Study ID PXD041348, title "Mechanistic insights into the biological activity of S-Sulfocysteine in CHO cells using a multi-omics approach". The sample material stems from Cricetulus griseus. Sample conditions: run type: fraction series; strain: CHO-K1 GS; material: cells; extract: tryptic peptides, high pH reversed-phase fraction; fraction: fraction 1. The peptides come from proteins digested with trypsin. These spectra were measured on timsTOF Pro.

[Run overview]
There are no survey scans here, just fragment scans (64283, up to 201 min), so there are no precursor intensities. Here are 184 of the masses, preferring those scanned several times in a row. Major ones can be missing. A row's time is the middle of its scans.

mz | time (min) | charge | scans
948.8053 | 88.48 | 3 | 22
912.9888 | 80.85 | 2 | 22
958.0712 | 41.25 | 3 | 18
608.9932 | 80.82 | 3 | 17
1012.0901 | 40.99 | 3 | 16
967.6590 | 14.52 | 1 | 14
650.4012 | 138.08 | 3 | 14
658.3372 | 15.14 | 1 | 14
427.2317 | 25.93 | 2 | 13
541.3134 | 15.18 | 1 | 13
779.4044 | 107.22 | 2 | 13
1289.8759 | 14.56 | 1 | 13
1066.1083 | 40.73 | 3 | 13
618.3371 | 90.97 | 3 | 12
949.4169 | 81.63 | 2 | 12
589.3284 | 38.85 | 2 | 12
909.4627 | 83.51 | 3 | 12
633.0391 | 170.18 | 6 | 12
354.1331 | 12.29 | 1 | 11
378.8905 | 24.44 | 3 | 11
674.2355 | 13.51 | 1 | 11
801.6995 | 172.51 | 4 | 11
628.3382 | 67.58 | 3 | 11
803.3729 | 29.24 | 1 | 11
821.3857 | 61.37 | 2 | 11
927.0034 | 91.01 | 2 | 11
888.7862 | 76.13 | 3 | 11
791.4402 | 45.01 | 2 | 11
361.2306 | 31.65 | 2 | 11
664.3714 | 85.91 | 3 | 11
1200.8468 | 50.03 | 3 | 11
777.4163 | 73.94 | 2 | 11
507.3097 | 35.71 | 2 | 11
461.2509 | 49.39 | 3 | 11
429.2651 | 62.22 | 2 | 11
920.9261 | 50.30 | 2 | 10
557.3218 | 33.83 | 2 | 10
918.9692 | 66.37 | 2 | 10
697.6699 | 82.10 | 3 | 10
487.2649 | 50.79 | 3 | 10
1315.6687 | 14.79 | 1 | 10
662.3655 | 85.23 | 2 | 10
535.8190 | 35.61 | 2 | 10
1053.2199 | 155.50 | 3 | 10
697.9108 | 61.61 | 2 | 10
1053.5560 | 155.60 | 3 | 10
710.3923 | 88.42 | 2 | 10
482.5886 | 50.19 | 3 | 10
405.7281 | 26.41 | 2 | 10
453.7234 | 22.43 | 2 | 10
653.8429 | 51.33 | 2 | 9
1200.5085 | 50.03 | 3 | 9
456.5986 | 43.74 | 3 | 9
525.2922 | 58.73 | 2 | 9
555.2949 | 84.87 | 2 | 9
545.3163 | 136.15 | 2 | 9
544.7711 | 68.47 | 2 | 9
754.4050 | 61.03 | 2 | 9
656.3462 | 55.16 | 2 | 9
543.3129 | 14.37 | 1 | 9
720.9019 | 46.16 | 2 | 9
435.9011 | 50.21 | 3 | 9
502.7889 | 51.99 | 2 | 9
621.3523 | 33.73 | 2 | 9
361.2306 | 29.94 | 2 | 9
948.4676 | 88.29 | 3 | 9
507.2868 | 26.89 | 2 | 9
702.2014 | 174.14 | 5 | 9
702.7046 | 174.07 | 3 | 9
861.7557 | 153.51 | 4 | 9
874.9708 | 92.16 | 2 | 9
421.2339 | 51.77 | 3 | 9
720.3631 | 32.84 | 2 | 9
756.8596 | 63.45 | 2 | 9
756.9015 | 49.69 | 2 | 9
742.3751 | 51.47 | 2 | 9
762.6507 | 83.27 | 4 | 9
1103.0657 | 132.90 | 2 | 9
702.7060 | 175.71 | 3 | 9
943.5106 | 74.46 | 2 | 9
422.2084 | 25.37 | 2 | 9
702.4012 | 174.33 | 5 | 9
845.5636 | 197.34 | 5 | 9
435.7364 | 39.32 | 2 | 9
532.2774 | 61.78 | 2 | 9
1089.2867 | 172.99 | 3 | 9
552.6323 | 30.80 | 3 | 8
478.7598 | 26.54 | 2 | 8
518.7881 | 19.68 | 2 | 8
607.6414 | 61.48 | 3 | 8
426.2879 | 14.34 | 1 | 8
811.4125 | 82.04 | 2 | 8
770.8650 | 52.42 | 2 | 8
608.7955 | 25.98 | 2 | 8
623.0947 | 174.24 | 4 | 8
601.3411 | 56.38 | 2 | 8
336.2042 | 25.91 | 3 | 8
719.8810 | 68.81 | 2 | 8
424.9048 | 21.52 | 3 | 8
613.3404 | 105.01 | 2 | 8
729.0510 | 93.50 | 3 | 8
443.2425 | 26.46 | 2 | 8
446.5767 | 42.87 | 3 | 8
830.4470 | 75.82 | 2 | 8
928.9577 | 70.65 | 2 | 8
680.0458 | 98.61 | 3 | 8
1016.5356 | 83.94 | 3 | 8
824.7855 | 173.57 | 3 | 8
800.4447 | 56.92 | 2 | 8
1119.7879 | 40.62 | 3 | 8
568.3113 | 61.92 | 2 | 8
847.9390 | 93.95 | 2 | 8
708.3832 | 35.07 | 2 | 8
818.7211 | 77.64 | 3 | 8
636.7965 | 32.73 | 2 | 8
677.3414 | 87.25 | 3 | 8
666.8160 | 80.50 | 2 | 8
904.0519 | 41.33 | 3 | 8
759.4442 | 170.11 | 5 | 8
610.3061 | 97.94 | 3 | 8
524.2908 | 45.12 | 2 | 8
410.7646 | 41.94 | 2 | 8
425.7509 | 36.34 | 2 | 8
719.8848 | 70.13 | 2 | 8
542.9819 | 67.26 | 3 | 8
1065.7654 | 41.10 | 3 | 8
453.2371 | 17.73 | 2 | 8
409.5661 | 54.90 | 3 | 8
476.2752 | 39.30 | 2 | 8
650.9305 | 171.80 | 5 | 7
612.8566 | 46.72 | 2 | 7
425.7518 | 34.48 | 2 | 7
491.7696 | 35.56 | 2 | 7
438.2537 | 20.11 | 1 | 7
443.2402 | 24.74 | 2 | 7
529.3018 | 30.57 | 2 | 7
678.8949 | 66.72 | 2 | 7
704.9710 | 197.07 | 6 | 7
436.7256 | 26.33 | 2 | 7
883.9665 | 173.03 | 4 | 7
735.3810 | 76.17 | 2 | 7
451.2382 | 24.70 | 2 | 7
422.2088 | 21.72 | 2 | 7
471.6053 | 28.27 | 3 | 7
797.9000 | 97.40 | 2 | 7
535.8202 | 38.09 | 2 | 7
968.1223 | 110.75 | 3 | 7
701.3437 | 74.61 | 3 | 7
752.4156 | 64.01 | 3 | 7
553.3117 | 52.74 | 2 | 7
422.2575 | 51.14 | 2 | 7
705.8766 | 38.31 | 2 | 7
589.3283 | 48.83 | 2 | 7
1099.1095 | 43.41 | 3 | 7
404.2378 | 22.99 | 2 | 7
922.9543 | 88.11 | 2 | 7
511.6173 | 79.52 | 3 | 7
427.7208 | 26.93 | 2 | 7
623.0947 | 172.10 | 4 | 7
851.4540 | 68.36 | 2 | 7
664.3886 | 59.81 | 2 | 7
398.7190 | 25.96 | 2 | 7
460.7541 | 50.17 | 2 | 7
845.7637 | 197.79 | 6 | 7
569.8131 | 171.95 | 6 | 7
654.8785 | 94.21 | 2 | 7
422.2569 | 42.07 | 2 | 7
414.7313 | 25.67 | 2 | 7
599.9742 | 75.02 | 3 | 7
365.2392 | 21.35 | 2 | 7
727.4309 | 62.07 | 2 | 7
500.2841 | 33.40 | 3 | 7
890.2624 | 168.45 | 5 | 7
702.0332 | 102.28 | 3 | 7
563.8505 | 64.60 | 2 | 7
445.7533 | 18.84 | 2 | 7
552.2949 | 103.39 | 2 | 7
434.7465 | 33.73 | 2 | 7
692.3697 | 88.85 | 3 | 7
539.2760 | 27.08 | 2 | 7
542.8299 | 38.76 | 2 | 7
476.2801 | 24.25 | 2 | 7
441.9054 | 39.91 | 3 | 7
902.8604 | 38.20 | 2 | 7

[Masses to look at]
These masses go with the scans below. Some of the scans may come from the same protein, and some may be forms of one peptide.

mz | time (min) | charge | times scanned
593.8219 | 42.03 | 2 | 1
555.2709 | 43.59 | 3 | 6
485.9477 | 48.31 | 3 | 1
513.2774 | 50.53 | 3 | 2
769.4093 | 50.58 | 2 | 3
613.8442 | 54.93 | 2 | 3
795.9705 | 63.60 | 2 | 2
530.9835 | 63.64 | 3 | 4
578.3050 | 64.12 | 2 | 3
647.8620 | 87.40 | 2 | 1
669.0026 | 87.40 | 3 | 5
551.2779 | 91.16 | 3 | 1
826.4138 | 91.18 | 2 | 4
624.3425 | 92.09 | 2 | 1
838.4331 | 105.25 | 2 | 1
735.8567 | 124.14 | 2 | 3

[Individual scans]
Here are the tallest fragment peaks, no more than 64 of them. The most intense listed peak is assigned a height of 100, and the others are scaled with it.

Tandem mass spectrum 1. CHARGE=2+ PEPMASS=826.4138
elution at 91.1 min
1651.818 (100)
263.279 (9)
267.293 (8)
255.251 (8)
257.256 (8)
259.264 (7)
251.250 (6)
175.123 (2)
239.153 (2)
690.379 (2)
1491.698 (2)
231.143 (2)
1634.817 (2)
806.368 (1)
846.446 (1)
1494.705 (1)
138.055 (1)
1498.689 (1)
Assignments: y7 at 846.446, parent at 1651.818
Best match: [TMTpro]-AEGEDEFQIPGR
Estimated confidence: toss-up, 60%
Other possibilities: something else - toss-up, 40%
From: Spartin (H671_1g1417, A0A061IPX9), if the peptide is right

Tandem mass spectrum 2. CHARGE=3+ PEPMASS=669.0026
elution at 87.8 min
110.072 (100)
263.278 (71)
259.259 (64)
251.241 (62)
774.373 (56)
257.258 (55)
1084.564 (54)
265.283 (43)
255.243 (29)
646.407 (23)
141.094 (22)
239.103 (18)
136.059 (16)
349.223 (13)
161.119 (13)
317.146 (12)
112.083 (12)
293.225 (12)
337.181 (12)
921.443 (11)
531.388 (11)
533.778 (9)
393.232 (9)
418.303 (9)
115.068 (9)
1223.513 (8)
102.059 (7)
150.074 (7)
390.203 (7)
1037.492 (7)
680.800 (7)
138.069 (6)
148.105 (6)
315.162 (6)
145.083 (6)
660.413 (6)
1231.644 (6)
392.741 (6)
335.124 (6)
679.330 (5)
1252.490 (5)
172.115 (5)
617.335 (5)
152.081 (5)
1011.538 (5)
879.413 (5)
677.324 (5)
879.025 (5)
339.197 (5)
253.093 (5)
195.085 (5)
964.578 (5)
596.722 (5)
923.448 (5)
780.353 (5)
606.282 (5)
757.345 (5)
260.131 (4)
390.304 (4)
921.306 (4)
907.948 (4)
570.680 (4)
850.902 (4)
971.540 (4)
Assignments: imm(H) at 110.072, y2++ at 145.083, y4++ at 260.131, y3 at 390.203, a1 at 390.304, b1 at 418.303, b2 at 531.388, b7-H2O++ at 533.778, y5 at 606.282, b3 at 646.407, y6 at 677.324, y7-NH3 at 757.345, y7 at 774.373, y8 at 921.443, b7 at 1084.564, b8 at 1231.644
Best match: [TMTpro]-ILDHGEDFPASETNR
Estimated confidence: near certain, 99%
From: Endoplasmic reticulum resident protein 29 (Erp29, G3H284)

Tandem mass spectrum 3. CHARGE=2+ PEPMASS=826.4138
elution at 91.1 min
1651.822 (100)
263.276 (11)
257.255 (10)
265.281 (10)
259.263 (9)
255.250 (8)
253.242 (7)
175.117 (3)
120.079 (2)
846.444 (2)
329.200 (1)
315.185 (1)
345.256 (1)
Assignments: imm(F) at 120.079, y1 at 175.117, y7 at 846.444, parent at 1651.822
Best match: [TMTpro]-AEGEDEFQIPGR
Estimated confidence: toss-up, 60%
Other possibilities: something else - toss-up, 40%
From: Spartin (H671_1g1417, A0A061IPX9), if the peptide is right

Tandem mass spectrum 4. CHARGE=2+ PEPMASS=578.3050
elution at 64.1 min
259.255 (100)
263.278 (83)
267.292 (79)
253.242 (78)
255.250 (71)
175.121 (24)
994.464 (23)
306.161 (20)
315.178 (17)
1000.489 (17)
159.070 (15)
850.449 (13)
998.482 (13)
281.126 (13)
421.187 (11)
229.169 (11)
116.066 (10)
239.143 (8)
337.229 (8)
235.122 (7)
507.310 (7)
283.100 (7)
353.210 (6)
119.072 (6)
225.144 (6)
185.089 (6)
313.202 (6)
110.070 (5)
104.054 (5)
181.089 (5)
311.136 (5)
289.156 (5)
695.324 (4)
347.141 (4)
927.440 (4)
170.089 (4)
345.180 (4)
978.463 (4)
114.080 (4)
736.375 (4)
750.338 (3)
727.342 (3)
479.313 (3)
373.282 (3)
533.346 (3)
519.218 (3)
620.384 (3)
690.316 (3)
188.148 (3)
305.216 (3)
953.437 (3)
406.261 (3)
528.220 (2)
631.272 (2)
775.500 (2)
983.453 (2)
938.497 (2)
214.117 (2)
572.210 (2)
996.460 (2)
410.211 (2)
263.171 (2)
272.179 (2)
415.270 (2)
Assignments: imm(M) at 104.054, y1 at 175.121, whole tag at 305.216, y2 at 306.161, b1 at 406.261, y3 at 421.187, a2 at 479.313, b2 at 507.310, b3 at 620.384, y6 at 750.338, b5 at 850.449
Best match: [TMTpro]-TTLDDMR
Estimated confidence: very likely, 90%
From: Secernin-3 (Scrn3, G3IJH6)

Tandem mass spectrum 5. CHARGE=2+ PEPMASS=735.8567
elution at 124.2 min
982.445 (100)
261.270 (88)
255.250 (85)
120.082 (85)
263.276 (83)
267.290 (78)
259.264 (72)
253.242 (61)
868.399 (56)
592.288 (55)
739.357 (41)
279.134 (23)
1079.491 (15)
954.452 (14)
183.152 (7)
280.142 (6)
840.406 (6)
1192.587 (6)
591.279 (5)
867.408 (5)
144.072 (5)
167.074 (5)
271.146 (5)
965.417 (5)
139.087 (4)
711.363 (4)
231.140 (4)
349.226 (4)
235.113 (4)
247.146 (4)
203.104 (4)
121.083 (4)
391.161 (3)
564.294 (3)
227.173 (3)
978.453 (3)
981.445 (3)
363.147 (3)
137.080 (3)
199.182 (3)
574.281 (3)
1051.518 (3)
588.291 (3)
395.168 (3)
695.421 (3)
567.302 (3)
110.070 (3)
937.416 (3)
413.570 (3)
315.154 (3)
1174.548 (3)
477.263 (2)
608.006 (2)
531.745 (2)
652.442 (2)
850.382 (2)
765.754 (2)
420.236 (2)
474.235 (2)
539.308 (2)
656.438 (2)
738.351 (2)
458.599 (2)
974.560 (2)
Assignments: imm(F) at 120.082, y2 at 279.134, int. FEN at 391.161, b1 at 420.236, b2 at 477.263, a3 at 564.294, b3-H2O at 574.281, b3 at 592.288, a4 at 711.363, b4 at 739.357, a5 at 840.406, b5-H2O at 850.382, b5 at 868.399, a6 at 954.452, b6-NH3 at 965.417, b6 at 982.445, b7 at 1079.491, b8 at 1192.587
Best match: [TMTpro]-DGDFENPIPY
Estimated confidence: near certain, 99%
From: Endoplasmic reticulum resident protein 29 (Erp29, G3H284)

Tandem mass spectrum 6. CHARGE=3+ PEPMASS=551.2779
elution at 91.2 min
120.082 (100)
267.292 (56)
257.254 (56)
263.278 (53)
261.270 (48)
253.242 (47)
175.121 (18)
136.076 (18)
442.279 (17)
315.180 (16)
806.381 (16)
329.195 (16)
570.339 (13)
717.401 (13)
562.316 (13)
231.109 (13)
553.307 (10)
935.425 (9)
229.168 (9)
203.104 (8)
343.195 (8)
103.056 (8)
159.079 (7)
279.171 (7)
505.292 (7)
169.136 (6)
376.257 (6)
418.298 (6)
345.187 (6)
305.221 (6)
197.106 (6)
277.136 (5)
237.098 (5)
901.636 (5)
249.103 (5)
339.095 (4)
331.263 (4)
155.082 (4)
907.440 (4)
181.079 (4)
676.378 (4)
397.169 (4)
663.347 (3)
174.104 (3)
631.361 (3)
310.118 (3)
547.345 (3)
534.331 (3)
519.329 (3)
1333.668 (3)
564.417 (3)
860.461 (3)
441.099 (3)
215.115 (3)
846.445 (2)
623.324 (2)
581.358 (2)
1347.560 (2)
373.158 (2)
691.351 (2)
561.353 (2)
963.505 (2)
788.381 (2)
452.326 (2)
Assignments: imm(F) at 120.082, y1 at 175.121, y2-NH3 at 215.115, y3 at 329.195, b1 at 376.257, y4 at 442.279, b2 at 505.292, a3 at 534.331, y5-NH3 at 553.307, b3 at 562.316, y5 at 570.339, b4 at 691.351, y6 at 717.401, b5-H2O at 788.381, b5 at 806.381, y7 at 846.445, b6 at 935.425
Best match: [TMTpro]-AEGEDEFQIPGR
Estimated confidence: near certain, 99%
From: Spartin (H671_1g1417, A0A061IPX9)

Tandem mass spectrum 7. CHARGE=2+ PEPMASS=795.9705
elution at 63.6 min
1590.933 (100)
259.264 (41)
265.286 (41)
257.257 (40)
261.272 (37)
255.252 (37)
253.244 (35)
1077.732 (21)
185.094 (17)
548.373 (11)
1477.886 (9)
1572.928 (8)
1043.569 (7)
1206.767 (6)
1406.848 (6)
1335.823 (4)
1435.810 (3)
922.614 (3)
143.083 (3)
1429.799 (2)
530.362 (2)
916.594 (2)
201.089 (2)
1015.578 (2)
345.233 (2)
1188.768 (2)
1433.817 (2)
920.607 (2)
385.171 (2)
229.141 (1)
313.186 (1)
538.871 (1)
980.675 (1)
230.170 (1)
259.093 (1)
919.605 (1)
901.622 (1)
Assignments: b2 at 185.094, b4 at 385.171, y2-H2O at 530.362, y2 at 548.373, y3 at 980.675, a7 at 1015.578, b7 at 1043.569, y4 at 1077.732, y5-H2O at 1188.768, y5 at 1206.767, y6 at 1335.823, y7 at 1406.848, y8 at 1477.886, parent at 1590.933
Best match: [Acetyl]-AAAEEPK[TMTpro]PK[TMTpro]
Estimated confidence: near certain, 99%
From: Adenosine kinase (ADK, P55262)

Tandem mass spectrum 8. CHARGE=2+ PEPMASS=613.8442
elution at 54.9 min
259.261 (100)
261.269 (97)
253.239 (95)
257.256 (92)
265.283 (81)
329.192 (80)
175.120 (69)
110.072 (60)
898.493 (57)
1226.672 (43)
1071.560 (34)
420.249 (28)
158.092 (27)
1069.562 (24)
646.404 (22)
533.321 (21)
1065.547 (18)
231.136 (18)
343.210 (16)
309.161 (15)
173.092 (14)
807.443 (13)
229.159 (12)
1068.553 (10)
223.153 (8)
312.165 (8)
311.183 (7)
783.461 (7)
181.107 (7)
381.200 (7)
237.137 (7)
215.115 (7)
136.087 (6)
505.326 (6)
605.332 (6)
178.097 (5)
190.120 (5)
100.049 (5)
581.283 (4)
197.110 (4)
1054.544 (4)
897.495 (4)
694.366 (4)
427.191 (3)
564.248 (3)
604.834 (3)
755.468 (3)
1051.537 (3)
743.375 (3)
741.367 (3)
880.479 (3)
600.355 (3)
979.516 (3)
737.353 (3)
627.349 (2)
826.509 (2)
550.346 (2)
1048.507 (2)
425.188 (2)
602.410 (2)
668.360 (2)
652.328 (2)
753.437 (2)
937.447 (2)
Assignments: imm(H) at 110.072, y1-NH3 at 158.092, y1 at 175.120, y2-NH3 at 215.115, y3-H2O at 311.183, y3-NH3 at 312.165, y3 at 329.192, b1 at 420.249, y4-NH3 at 427.191, a2 at 505.326, b2 at 533.321, y5-NH3 at 564.248, y5 at 581.283, parent-H2O++ at 604.834, parent-NH3++ at 605.332, b3 at 646.404, y6 at 694.366, a4 at 755.468, b4 at 783.461, y7 at 807.443, b5-H2O at 880.479, b5 at 898.493, parent at 1226.672
Best match: [TMTpro]-DIIHDPGR
Estimated confidence: near certain, 99%
From: Large ribosomal subunit protein uL2 (Rpl8, A0A8C2QD22)

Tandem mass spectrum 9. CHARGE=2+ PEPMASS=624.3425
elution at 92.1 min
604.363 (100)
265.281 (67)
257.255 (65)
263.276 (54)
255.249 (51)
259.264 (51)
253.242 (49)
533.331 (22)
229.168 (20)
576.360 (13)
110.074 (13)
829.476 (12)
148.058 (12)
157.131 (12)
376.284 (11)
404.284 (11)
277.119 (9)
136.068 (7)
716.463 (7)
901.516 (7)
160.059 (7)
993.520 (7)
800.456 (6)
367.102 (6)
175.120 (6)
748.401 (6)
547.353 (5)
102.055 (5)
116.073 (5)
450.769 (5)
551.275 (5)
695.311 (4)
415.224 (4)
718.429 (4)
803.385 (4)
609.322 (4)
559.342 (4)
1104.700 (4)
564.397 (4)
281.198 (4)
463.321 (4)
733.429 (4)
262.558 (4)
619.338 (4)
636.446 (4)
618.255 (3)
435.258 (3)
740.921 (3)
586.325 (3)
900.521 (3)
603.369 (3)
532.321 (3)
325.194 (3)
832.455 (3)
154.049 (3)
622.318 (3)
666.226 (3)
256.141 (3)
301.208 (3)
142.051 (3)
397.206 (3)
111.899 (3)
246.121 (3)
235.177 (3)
Assignments: imm(E) at 102.055, y1 at 148.058, a1 at 376.284, b1 at 404.284, b2 at 533.331, a3 at 576.360, b3 at 604.363, b5 at 829.476, b6 at 900.521
Best match: [TMTpro]-VEAPQALSE
Estimated confidence: very likely, 95%
From: Adenosine kinase (ADK, P55262)

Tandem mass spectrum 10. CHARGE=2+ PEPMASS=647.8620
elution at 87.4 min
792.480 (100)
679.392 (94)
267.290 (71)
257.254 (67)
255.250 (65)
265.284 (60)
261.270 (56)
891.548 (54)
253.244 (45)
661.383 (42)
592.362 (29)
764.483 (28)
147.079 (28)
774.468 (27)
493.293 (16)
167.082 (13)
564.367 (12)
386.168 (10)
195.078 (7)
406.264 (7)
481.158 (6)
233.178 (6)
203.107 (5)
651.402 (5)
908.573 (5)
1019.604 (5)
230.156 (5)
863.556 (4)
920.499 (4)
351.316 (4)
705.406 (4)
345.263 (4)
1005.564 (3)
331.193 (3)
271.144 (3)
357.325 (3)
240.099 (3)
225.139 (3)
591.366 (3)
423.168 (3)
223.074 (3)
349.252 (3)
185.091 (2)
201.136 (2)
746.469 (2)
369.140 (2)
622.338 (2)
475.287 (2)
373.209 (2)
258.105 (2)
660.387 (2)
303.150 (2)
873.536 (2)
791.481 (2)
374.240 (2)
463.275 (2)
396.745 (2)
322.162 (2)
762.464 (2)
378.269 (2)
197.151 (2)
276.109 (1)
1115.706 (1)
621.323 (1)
Assignments: y1 at 147.079, y2-H2O at 258.105, a1 at 378.269, y3-H2O at 386.168, b1 at 406.264, b2-H2O at 475.287, b2 at 493.293, a3 at 564.367, b3 at 592.362, a4 at 651.402, b4-H2O at 661.383, b4 at 679.392, a5 at 764.483, b5-H2O at 774.468, b5 at 792.480, a6 at 863.556, b6-H2O at 873.536, b6 at 891.548, b7 at 1019.604
Best match: [TMTpro]-TSVSLVQEQ
Estimated confidence: near certain, 99%
From: Pyridoxal phosphate homeostasis protein (PROSC, A0A8C2MKE9)

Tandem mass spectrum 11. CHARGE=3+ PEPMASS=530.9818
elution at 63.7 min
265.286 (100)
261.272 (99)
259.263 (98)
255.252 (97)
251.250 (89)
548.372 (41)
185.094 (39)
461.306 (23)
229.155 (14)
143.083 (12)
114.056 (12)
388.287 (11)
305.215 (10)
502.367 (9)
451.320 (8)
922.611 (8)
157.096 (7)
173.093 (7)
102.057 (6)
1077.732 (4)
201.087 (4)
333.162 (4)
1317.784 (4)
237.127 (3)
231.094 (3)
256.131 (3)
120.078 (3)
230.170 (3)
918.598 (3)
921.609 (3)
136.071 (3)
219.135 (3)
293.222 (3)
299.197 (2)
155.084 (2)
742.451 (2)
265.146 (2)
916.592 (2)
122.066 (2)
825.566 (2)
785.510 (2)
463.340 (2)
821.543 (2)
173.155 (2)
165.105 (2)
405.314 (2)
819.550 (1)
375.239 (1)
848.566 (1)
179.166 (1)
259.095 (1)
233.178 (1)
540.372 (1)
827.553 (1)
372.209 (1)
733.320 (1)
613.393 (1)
Same neutral mass as scan 7, in a different charge state and at about the same time. The peaks in common include that scan's b2, y2 and y4.
Assignments: imm(E) at 102.057, b1 at 114.056, a2 at 157.096, b2 at 185.094, b3 at 256.131, whole tag at 305.215, y1 at 451.320, y2 at 548.372, y4 at 1077.732, y6-H2O at 1317.784
Best match: [Acetyl]-AAAEEPK[TMTpro]PK[TMTpro]
Estimated confidence: near certain, 99%
From: Adenosine kinase (ADK, P55262)

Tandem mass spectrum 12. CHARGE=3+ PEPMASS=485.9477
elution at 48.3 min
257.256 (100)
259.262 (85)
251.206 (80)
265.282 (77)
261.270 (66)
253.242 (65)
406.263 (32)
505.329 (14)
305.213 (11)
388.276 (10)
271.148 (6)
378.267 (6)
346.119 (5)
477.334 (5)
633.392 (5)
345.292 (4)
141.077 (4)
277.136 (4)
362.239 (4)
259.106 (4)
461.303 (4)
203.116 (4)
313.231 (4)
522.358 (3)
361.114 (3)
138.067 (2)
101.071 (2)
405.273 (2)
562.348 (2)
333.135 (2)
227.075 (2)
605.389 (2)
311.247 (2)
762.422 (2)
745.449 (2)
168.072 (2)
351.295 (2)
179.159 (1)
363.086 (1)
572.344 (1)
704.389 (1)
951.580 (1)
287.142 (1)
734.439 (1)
Assignments: imm(Q) at 101.071, whole tag at 305.213, a1 at 378.267, b1 at 406.263, a2 at 477.334, b2 at 505.329, a3 at 605.389, b3 at 633.392, a4 at 734.439, b4 at 762.422
Best match: [TMTpro]-TVQEK[TMTpro]EN
Estimated confidence: very likely, 90%
From: Large ribosomal subunit protein uL2 (Rpl8, A0A8C2QD22)

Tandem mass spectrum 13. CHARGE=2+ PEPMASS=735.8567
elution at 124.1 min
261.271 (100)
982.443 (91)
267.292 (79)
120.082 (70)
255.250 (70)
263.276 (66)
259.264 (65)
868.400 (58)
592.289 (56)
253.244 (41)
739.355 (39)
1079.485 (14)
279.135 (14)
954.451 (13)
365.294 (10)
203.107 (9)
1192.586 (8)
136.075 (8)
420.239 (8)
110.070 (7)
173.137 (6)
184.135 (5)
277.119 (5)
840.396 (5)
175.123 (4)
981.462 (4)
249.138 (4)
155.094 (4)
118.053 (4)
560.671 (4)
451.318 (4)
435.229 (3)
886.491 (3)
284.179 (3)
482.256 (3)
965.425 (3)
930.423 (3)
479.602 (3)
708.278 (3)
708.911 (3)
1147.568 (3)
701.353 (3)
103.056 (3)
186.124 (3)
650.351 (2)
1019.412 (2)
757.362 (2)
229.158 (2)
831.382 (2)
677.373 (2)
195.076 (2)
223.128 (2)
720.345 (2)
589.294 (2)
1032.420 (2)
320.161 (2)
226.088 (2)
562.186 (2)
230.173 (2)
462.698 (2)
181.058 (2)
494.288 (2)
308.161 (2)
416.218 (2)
The same precursor as scan 5 and at about the same time. The peaks in common include scan 5's b1, b3, b4, b5, b6, b7, b8 and y2.
Assignments: imm(F) at 120.082, imm(Y) at 136.075, y2 at 279.135, b1 at 420.239, b3 at 592.289, b4 at 739.355, b5 at 868.400, a6 at 954.451, b6-NH3 at 965.425, b6 at 982.443, b7 at 1079.485, b8 at 1192.586
Best match: [TMTpro]-DGDFENPIPY
Estimated confidence: near certain, 99%
From: Endoplasmic reticulum resident protein 29 (Erp29, G3H284)

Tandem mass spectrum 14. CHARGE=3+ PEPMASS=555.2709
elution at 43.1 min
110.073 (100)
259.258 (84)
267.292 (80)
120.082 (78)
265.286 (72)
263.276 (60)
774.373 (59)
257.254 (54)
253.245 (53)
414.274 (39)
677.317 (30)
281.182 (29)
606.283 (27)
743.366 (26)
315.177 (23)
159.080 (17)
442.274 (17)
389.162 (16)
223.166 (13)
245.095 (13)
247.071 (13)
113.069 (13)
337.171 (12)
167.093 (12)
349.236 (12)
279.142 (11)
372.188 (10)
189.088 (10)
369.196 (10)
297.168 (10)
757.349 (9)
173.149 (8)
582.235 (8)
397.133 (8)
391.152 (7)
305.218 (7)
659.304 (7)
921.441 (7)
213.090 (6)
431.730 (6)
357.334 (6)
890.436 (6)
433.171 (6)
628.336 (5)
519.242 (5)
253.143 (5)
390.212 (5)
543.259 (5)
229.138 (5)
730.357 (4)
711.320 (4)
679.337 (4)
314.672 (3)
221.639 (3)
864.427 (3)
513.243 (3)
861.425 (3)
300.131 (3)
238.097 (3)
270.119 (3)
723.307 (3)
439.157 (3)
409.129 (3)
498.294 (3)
Against scan 2, the neutral mass is about 341.20 Da lighter. The peaks in common include scan 2's y3, y5, y6, y7 and y8. Moved by the same mass: scan 2's b7 to 743.366 (b4 here), b8 to 890.436 (b5 here).
Assignments: imm(H) at 110.073, imm(F) at 120.082, b1++ at 221.639, b3++ at 314.672, b4++ at 372.188, y3 at 390.212, a1 at 414.274, b1 at 442.274, y4 at 519.242, y5 at 606.283, b3 at 628.336, y6-H2O at 659.304, y6 at 677.317, b4 at 743.366, y7-NH3 at 757.349, y7 at 774.373, b5 at 890.436, y8 at 921.441
Best match: [TMTpro]-HGEDFPASETNR
Estimated confidence: near certain, 99%
From: Endoplasmic reticulum resident protein 29 (Erp29, G3H284)

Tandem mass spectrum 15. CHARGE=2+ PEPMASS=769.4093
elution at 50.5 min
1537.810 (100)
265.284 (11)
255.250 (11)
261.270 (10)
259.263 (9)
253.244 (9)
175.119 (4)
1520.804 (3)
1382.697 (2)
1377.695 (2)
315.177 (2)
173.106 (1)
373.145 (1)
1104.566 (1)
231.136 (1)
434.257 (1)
Assignments: y1 at 175.119, b1 at 434.257, y11 at 1104.566, parent at 1537.810
Best match: [TMTpro]-ESQGEAASTVVR
Estimated confidence: toss-up, 60%
Other possibilities: something else - toss-up, 40%
From: Spartin (H671_1g1417, A0A061IPX9), if the peptide is right

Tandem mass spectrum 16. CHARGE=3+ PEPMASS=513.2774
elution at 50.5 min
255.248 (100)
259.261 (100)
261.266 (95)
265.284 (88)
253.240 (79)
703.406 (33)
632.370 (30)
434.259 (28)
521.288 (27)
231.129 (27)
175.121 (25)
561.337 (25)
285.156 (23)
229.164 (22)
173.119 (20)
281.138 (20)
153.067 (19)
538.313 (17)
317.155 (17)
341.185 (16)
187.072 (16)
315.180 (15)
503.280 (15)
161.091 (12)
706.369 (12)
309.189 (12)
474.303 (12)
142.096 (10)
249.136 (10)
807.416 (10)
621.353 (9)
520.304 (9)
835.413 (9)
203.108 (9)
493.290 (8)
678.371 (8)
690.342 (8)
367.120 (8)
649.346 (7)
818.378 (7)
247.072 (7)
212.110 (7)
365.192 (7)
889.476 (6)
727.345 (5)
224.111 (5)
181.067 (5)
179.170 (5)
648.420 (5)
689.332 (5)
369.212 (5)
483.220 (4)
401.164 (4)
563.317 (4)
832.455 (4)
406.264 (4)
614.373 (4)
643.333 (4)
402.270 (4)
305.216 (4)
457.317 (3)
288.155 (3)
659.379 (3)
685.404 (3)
Assignments: y1 at 175.121, int. STV at 288.155, whole tag at 305.216, a1 at 406.264, b1 at 434.259, y4 at 474.303, a2 at 493.290, b2-H2O at 503.280, b2 at 521.288, y5 at 561.337, y6-H2O at 614.373, a3 at 621.353, y6 at 632.370, b3 at 649.346, a4 at 678.371, y7-H2O at 685.404, b4-NH3 at 689.332, y7 at 703.406, b4 at 706.369, a5 at 807.416, b5-NH3 at 818.378, y8 at 832.455, b5 at 835.413, y9 at 889.476
Best match: [TMTpro]-ESQGEAASTVVR
Estimated confidence: near certain, 99%
From: Spartin (H671_1g1417, A0A061IPX9)

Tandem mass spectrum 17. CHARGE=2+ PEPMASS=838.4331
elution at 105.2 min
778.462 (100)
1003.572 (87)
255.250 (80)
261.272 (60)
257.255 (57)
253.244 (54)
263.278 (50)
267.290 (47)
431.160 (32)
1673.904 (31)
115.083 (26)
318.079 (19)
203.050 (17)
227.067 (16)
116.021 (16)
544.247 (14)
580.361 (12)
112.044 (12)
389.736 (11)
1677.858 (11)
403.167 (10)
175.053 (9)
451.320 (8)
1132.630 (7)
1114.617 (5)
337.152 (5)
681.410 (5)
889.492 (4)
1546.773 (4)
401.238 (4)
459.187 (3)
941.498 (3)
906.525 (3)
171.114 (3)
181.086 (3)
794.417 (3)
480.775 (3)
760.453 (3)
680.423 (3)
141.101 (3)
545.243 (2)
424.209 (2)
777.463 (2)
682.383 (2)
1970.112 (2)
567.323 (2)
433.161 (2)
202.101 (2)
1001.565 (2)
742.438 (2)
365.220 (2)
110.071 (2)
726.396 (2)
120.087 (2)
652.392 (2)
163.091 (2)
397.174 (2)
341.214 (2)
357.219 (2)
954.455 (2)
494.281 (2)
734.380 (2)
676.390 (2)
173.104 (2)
Assignments: a1 at 175.053, b1 at 203.050, b2 at 318.079, a3 at 403.167, b3 at 431.160, y1 at 451.320, b4 at 544.247, y2 at 580.361, y3 at 681.410, y4-H2O at 760.453, y4 at 778.462, y5-NH3 at 889.492, y5 at 906.525, y6 at 1003.572, y7-H2O at 1114.617, y7 at 1132.630
Best match: [Acetyl]-C[Carbamidomethyl]DLIEPQPTEK[TMTpro]
Estimated confidence: near certain, 99%
From: Cyclin-dependent kinase 14 (Cdk14, A0A9J7KDV7)

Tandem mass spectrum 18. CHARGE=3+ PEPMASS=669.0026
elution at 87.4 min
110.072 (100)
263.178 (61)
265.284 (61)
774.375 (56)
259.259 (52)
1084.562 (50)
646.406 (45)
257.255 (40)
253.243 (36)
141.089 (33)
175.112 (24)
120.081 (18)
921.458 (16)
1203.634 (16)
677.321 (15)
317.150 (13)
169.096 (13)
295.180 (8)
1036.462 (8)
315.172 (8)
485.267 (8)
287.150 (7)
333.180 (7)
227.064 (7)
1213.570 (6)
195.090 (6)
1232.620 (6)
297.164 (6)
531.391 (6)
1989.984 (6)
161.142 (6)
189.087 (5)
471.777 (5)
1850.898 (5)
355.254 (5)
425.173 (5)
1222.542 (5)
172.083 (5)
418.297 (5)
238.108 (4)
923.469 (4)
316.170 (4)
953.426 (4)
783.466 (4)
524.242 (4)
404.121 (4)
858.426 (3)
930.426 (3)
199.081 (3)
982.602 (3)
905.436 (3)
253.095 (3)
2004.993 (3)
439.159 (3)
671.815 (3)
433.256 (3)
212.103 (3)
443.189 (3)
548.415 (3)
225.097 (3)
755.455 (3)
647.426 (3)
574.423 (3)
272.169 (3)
Same precursor as scan 2 and at about the same time. Recurring here: that scan's b1, b2, b3, b7, y6, y7 and y8.
Assignments: imm(H) at 110.072, imm(F) at 120.081, b1 at 418.297, int. DHGE at 439.159, b6++ at 485.267, b2 at 531.391, b3 at 646.406, y6 at 677.321, y7 at 774.375, b4 at 783.466, y8 at 921.458, y9 at 1036.462, b7 at 1084.562, y11 at 1222.542, parent at 2004.993
Best match: [TMTpro]-ILDHGEDFPASETNR
Estimated confidence: near certain, 99%
From: Endoplasmic reticulum resident protein 29 (Erp29, G3H284)

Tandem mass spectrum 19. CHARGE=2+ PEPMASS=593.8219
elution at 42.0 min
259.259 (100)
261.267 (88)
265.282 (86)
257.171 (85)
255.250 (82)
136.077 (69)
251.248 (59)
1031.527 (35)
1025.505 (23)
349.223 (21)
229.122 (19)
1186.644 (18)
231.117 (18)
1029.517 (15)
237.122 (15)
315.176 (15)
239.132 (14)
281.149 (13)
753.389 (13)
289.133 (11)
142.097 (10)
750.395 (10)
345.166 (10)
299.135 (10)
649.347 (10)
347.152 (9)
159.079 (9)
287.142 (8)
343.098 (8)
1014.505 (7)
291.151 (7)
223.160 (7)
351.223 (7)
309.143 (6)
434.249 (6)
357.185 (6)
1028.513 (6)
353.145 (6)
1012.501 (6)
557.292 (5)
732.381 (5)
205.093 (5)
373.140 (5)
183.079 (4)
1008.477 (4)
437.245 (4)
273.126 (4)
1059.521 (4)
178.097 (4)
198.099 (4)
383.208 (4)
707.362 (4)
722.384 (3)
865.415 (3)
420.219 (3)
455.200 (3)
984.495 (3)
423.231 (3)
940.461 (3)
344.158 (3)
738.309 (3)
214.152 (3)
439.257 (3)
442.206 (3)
Assignments: imm(Y) at 136.077, y3-NH3 at 420.219, b4 at 649.347, b5-H2O at 732.381, b5 at 750.395, y7 at 753.389, parent at 1186.644
Best match: [TMTpro]-EASGTYVR
Estimated confidence: toss-up, 60%
Other possibilities: something else - toss-up, 40%
From: Spartin (H671_1g1417, A0A061IPX9), if the peptide is right

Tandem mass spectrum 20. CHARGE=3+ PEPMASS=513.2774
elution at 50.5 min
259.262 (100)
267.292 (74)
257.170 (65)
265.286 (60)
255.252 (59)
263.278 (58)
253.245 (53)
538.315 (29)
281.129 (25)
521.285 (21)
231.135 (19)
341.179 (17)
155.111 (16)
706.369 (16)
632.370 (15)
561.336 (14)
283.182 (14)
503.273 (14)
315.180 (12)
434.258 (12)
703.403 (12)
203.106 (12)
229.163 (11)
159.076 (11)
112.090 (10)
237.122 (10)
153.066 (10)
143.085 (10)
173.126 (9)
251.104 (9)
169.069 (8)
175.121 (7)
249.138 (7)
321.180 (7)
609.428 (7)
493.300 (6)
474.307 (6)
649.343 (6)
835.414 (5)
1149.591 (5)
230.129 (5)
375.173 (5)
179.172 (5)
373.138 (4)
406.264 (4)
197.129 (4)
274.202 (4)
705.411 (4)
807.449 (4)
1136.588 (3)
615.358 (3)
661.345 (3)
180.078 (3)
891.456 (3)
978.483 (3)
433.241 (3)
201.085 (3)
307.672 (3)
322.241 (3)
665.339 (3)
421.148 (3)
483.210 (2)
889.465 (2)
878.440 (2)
Same precursor as scan 16 and at about the same time. Shared peaks include that scan's b4, b5, y1, y4, y5, y6, y7 and y9.
Assignments: y1 at 175.121, a1 at 406.264, b1 at 434.258, y4 at 474.307, a2 at 493.300, b2-H2O at 503.273, b2 at 521.285, y5 at 561.336, y6-NH3 at 615.358, y6 at 632.370, b3 at 649.343, y7 at 703.403, b4 at 706.369, b5 at 835.414, y9 at 889.465
Best match: [TMTpro]-ESQGEAASTVVR
Estimated confidence: near certain, 99%
From: Spartin (H671_1g1417, A0A061IPX9)

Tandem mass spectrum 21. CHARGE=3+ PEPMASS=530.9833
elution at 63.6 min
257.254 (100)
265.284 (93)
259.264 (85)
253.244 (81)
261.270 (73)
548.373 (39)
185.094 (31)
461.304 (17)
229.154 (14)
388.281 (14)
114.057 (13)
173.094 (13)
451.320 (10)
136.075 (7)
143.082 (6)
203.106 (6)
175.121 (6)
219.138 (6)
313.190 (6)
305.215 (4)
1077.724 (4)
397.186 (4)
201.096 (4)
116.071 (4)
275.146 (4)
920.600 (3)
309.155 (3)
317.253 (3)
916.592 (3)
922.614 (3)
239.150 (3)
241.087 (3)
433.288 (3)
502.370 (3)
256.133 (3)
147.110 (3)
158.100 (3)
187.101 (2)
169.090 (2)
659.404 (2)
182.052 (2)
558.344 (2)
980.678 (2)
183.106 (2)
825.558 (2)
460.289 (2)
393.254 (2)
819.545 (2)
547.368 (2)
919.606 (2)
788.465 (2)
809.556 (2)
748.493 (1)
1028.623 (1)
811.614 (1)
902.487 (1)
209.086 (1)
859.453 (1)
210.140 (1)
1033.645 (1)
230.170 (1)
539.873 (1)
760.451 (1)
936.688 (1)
Same neutral mass as scan 7, in a different charge state and at about the same time. Recurring here: scan 7's b2, y2, y3 and y4.
Assignments: b1 at 114.057, b2 at 185.094, b3 at 256.133, whole tag at 305.215, y1 at 451.320, y2 at 548.373, y6-H2O++ at 659.404, y3 at 980.678, y4 at 1077.724
Best match: [Acetyl]-AAAEEPK[TMTpro]PK[TMTpro]
Estimated confidence: very likely, 90%
From: Adenosine kinase (ADK, P55262)

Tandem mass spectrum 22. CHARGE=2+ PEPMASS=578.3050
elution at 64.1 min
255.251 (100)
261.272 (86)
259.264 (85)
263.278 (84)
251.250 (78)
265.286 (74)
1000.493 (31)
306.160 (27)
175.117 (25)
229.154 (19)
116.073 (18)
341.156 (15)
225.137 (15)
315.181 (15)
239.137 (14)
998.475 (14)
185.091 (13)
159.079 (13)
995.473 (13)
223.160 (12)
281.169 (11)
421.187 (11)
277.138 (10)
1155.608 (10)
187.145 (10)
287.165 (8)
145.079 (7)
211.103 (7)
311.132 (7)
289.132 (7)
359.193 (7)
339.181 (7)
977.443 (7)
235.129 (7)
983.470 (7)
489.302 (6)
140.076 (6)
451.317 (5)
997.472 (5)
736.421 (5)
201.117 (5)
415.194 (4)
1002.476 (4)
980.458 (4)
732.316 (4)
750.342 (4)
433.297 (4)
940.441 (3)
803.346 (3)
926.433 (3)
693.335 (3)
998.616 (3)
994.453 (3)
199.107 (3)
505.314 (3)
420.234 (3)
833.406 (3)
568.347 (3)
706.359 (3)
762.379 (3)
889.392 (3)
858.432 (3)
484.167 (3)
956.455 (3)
Same precursor as scan 4 and at about the same time. The peaks in common include scan 4's y1, y2, y3 and y6.
Assignments: y1 at 175.117, y2-NH3 at 289.132, y2 at 306.160, y3 at 421.187, b2-H2O at 489.302, y6 at 750.342
Best match: [TMTpro]-TTLDDMR
Estimated confidence: very likely, 90%
From: Secernin-3 (Scrn3, G3IJH6)

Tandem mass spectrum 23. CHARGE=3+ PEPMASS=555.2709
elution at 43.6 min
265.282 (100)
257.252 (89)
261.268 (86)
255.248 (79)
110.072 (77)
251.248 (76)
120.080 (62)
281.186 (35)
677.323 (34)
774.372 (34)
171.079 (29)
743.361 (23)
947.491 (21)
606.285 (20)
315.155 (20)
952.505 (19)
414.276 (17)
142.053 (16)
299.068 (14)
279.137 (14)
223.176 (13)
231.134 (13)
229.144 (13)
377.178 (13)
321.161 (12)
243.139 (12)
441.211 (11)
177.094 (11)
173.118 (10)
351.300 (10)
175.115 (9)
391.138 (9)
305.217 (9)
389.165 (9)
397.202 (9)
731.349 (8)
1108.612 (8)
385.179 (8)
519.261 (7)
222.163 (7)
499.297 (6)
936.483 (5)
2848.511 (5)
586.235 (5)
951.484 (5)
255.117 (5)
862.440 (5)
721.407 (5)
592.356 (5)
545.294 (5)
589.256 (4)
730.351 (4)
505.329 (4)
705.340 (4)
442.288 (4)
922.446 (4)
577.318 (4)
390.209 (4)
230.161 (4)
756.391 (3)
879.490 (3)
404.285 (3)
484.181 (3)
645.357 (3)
Same precursor as scan 14 and at about the same time. Recurring here: scan 14's b4, y3, y5, y6 and y7.
Assignments: imm(H) at 110.072, imm(F) at 120.080, whole tag at 305.217, int. ASET at 389.165, y3 at 390.209, a1 at 414.276, b2 at 499.297, y4 at 519.261, y5-NH3 at 589.256, y5 at 606.285, y6 at 677.323, b4 at 743.361, y7 at 774.372
Best match: [TMTpro]-HGEDFPASETNR
Estimated confidence: very likely, 95%
From: Endoplasmic reticulum resident protein 29 (Erp29, G3H284)

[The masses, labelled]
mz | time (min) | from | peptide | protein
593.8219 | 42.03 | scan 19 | [TMTpro]-EASGTYVR (uncertain) | Spartin (A0A061IPX9), if the peptide is right
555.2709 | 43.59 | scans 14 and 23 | [TMTpro]-HGEDFPASETNR | Erp29
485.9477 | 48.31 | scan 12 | [TMTpro]-TVQEK[TMTpro]EN | Rpl8
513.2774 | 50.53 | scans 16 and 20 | [TMTpro]-ESQGEAASTVVR | Spartin (A0A061IPX9)
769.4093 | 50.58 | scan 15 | [TMTpro]-ESQGEAASTVVR (uncertain) | Spartin (A0A061IPX9), if the peptide is right
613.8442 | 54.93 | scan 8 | [TMTpro]-DIIHDPGR | Rpl8
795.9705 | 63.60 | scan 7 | [Acetyl]-AAAEEPK[TMTpro]PK[TMTpro] | ADK
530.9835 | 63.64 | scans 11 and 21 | [Acetyl]-AAAEEPK[TMTpro]PK[TMTpro] | ADK
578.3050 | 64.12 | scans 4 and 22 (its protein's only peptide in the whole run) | [TMTpro]-TTLDDMR | Scrn3 (rests on one peptide)
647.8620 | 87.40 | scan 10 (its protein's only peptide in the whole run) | [TMTpro]-TSVSLVQEQ | PROSC (rests on one peptide)
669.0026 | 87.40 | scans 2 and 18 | [TMTpro]-ILDHGEDFPASETNR | Erp29
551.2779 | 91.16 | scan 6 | [TMTpro]-AEGEDEFQIPGR | Spartin (A0A061IPX9)
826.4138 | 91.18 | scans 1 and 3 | [TMTpro]-AEGEDEFQIPGR (uncertain) | Spartin (A0A061IPX9), if the peptide is right
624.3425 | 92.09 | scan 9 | [TMTpro]-VEAPQALSE | ADK
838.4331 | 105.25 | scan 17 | [Acetyl]-C[Carbamidomethyl]DLIEPQPTEK[TMTpro] | Cdk14
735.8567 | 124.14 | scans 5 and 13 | [TMTpro]-DGDFENPIPY | Erp29

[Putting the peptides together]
- Scans 2, 5, 13, 14, 18 and 23: 3 peptides of Endoplasmic reticulum resident protein 29 (Erp29, G3H284). These scans cover residues 123-132 and 209-223 of its 260 residues.
- Scans 6, 16 and 20: 2 peptides of Spartin (H671_1g1417, A0A061IPX9). These scans cover residues 343-354 and 685-696 of its 715 residues. Scans 1, 3, 15 and 19 may belong here too.
- Scans 7, 9, 11 and 21: 2 peptides of Adenosine kinase (ADK, P55262). These scans cover residues 2-10 and 14-22 of its 361 residues.
- Scans 8 and 12: 2 peptides of Large ribosomal subunit protein uL2 (Rpl8, A0A8C2QD22). These scans cover residues 47-54 and 258-264 of its 264 residues.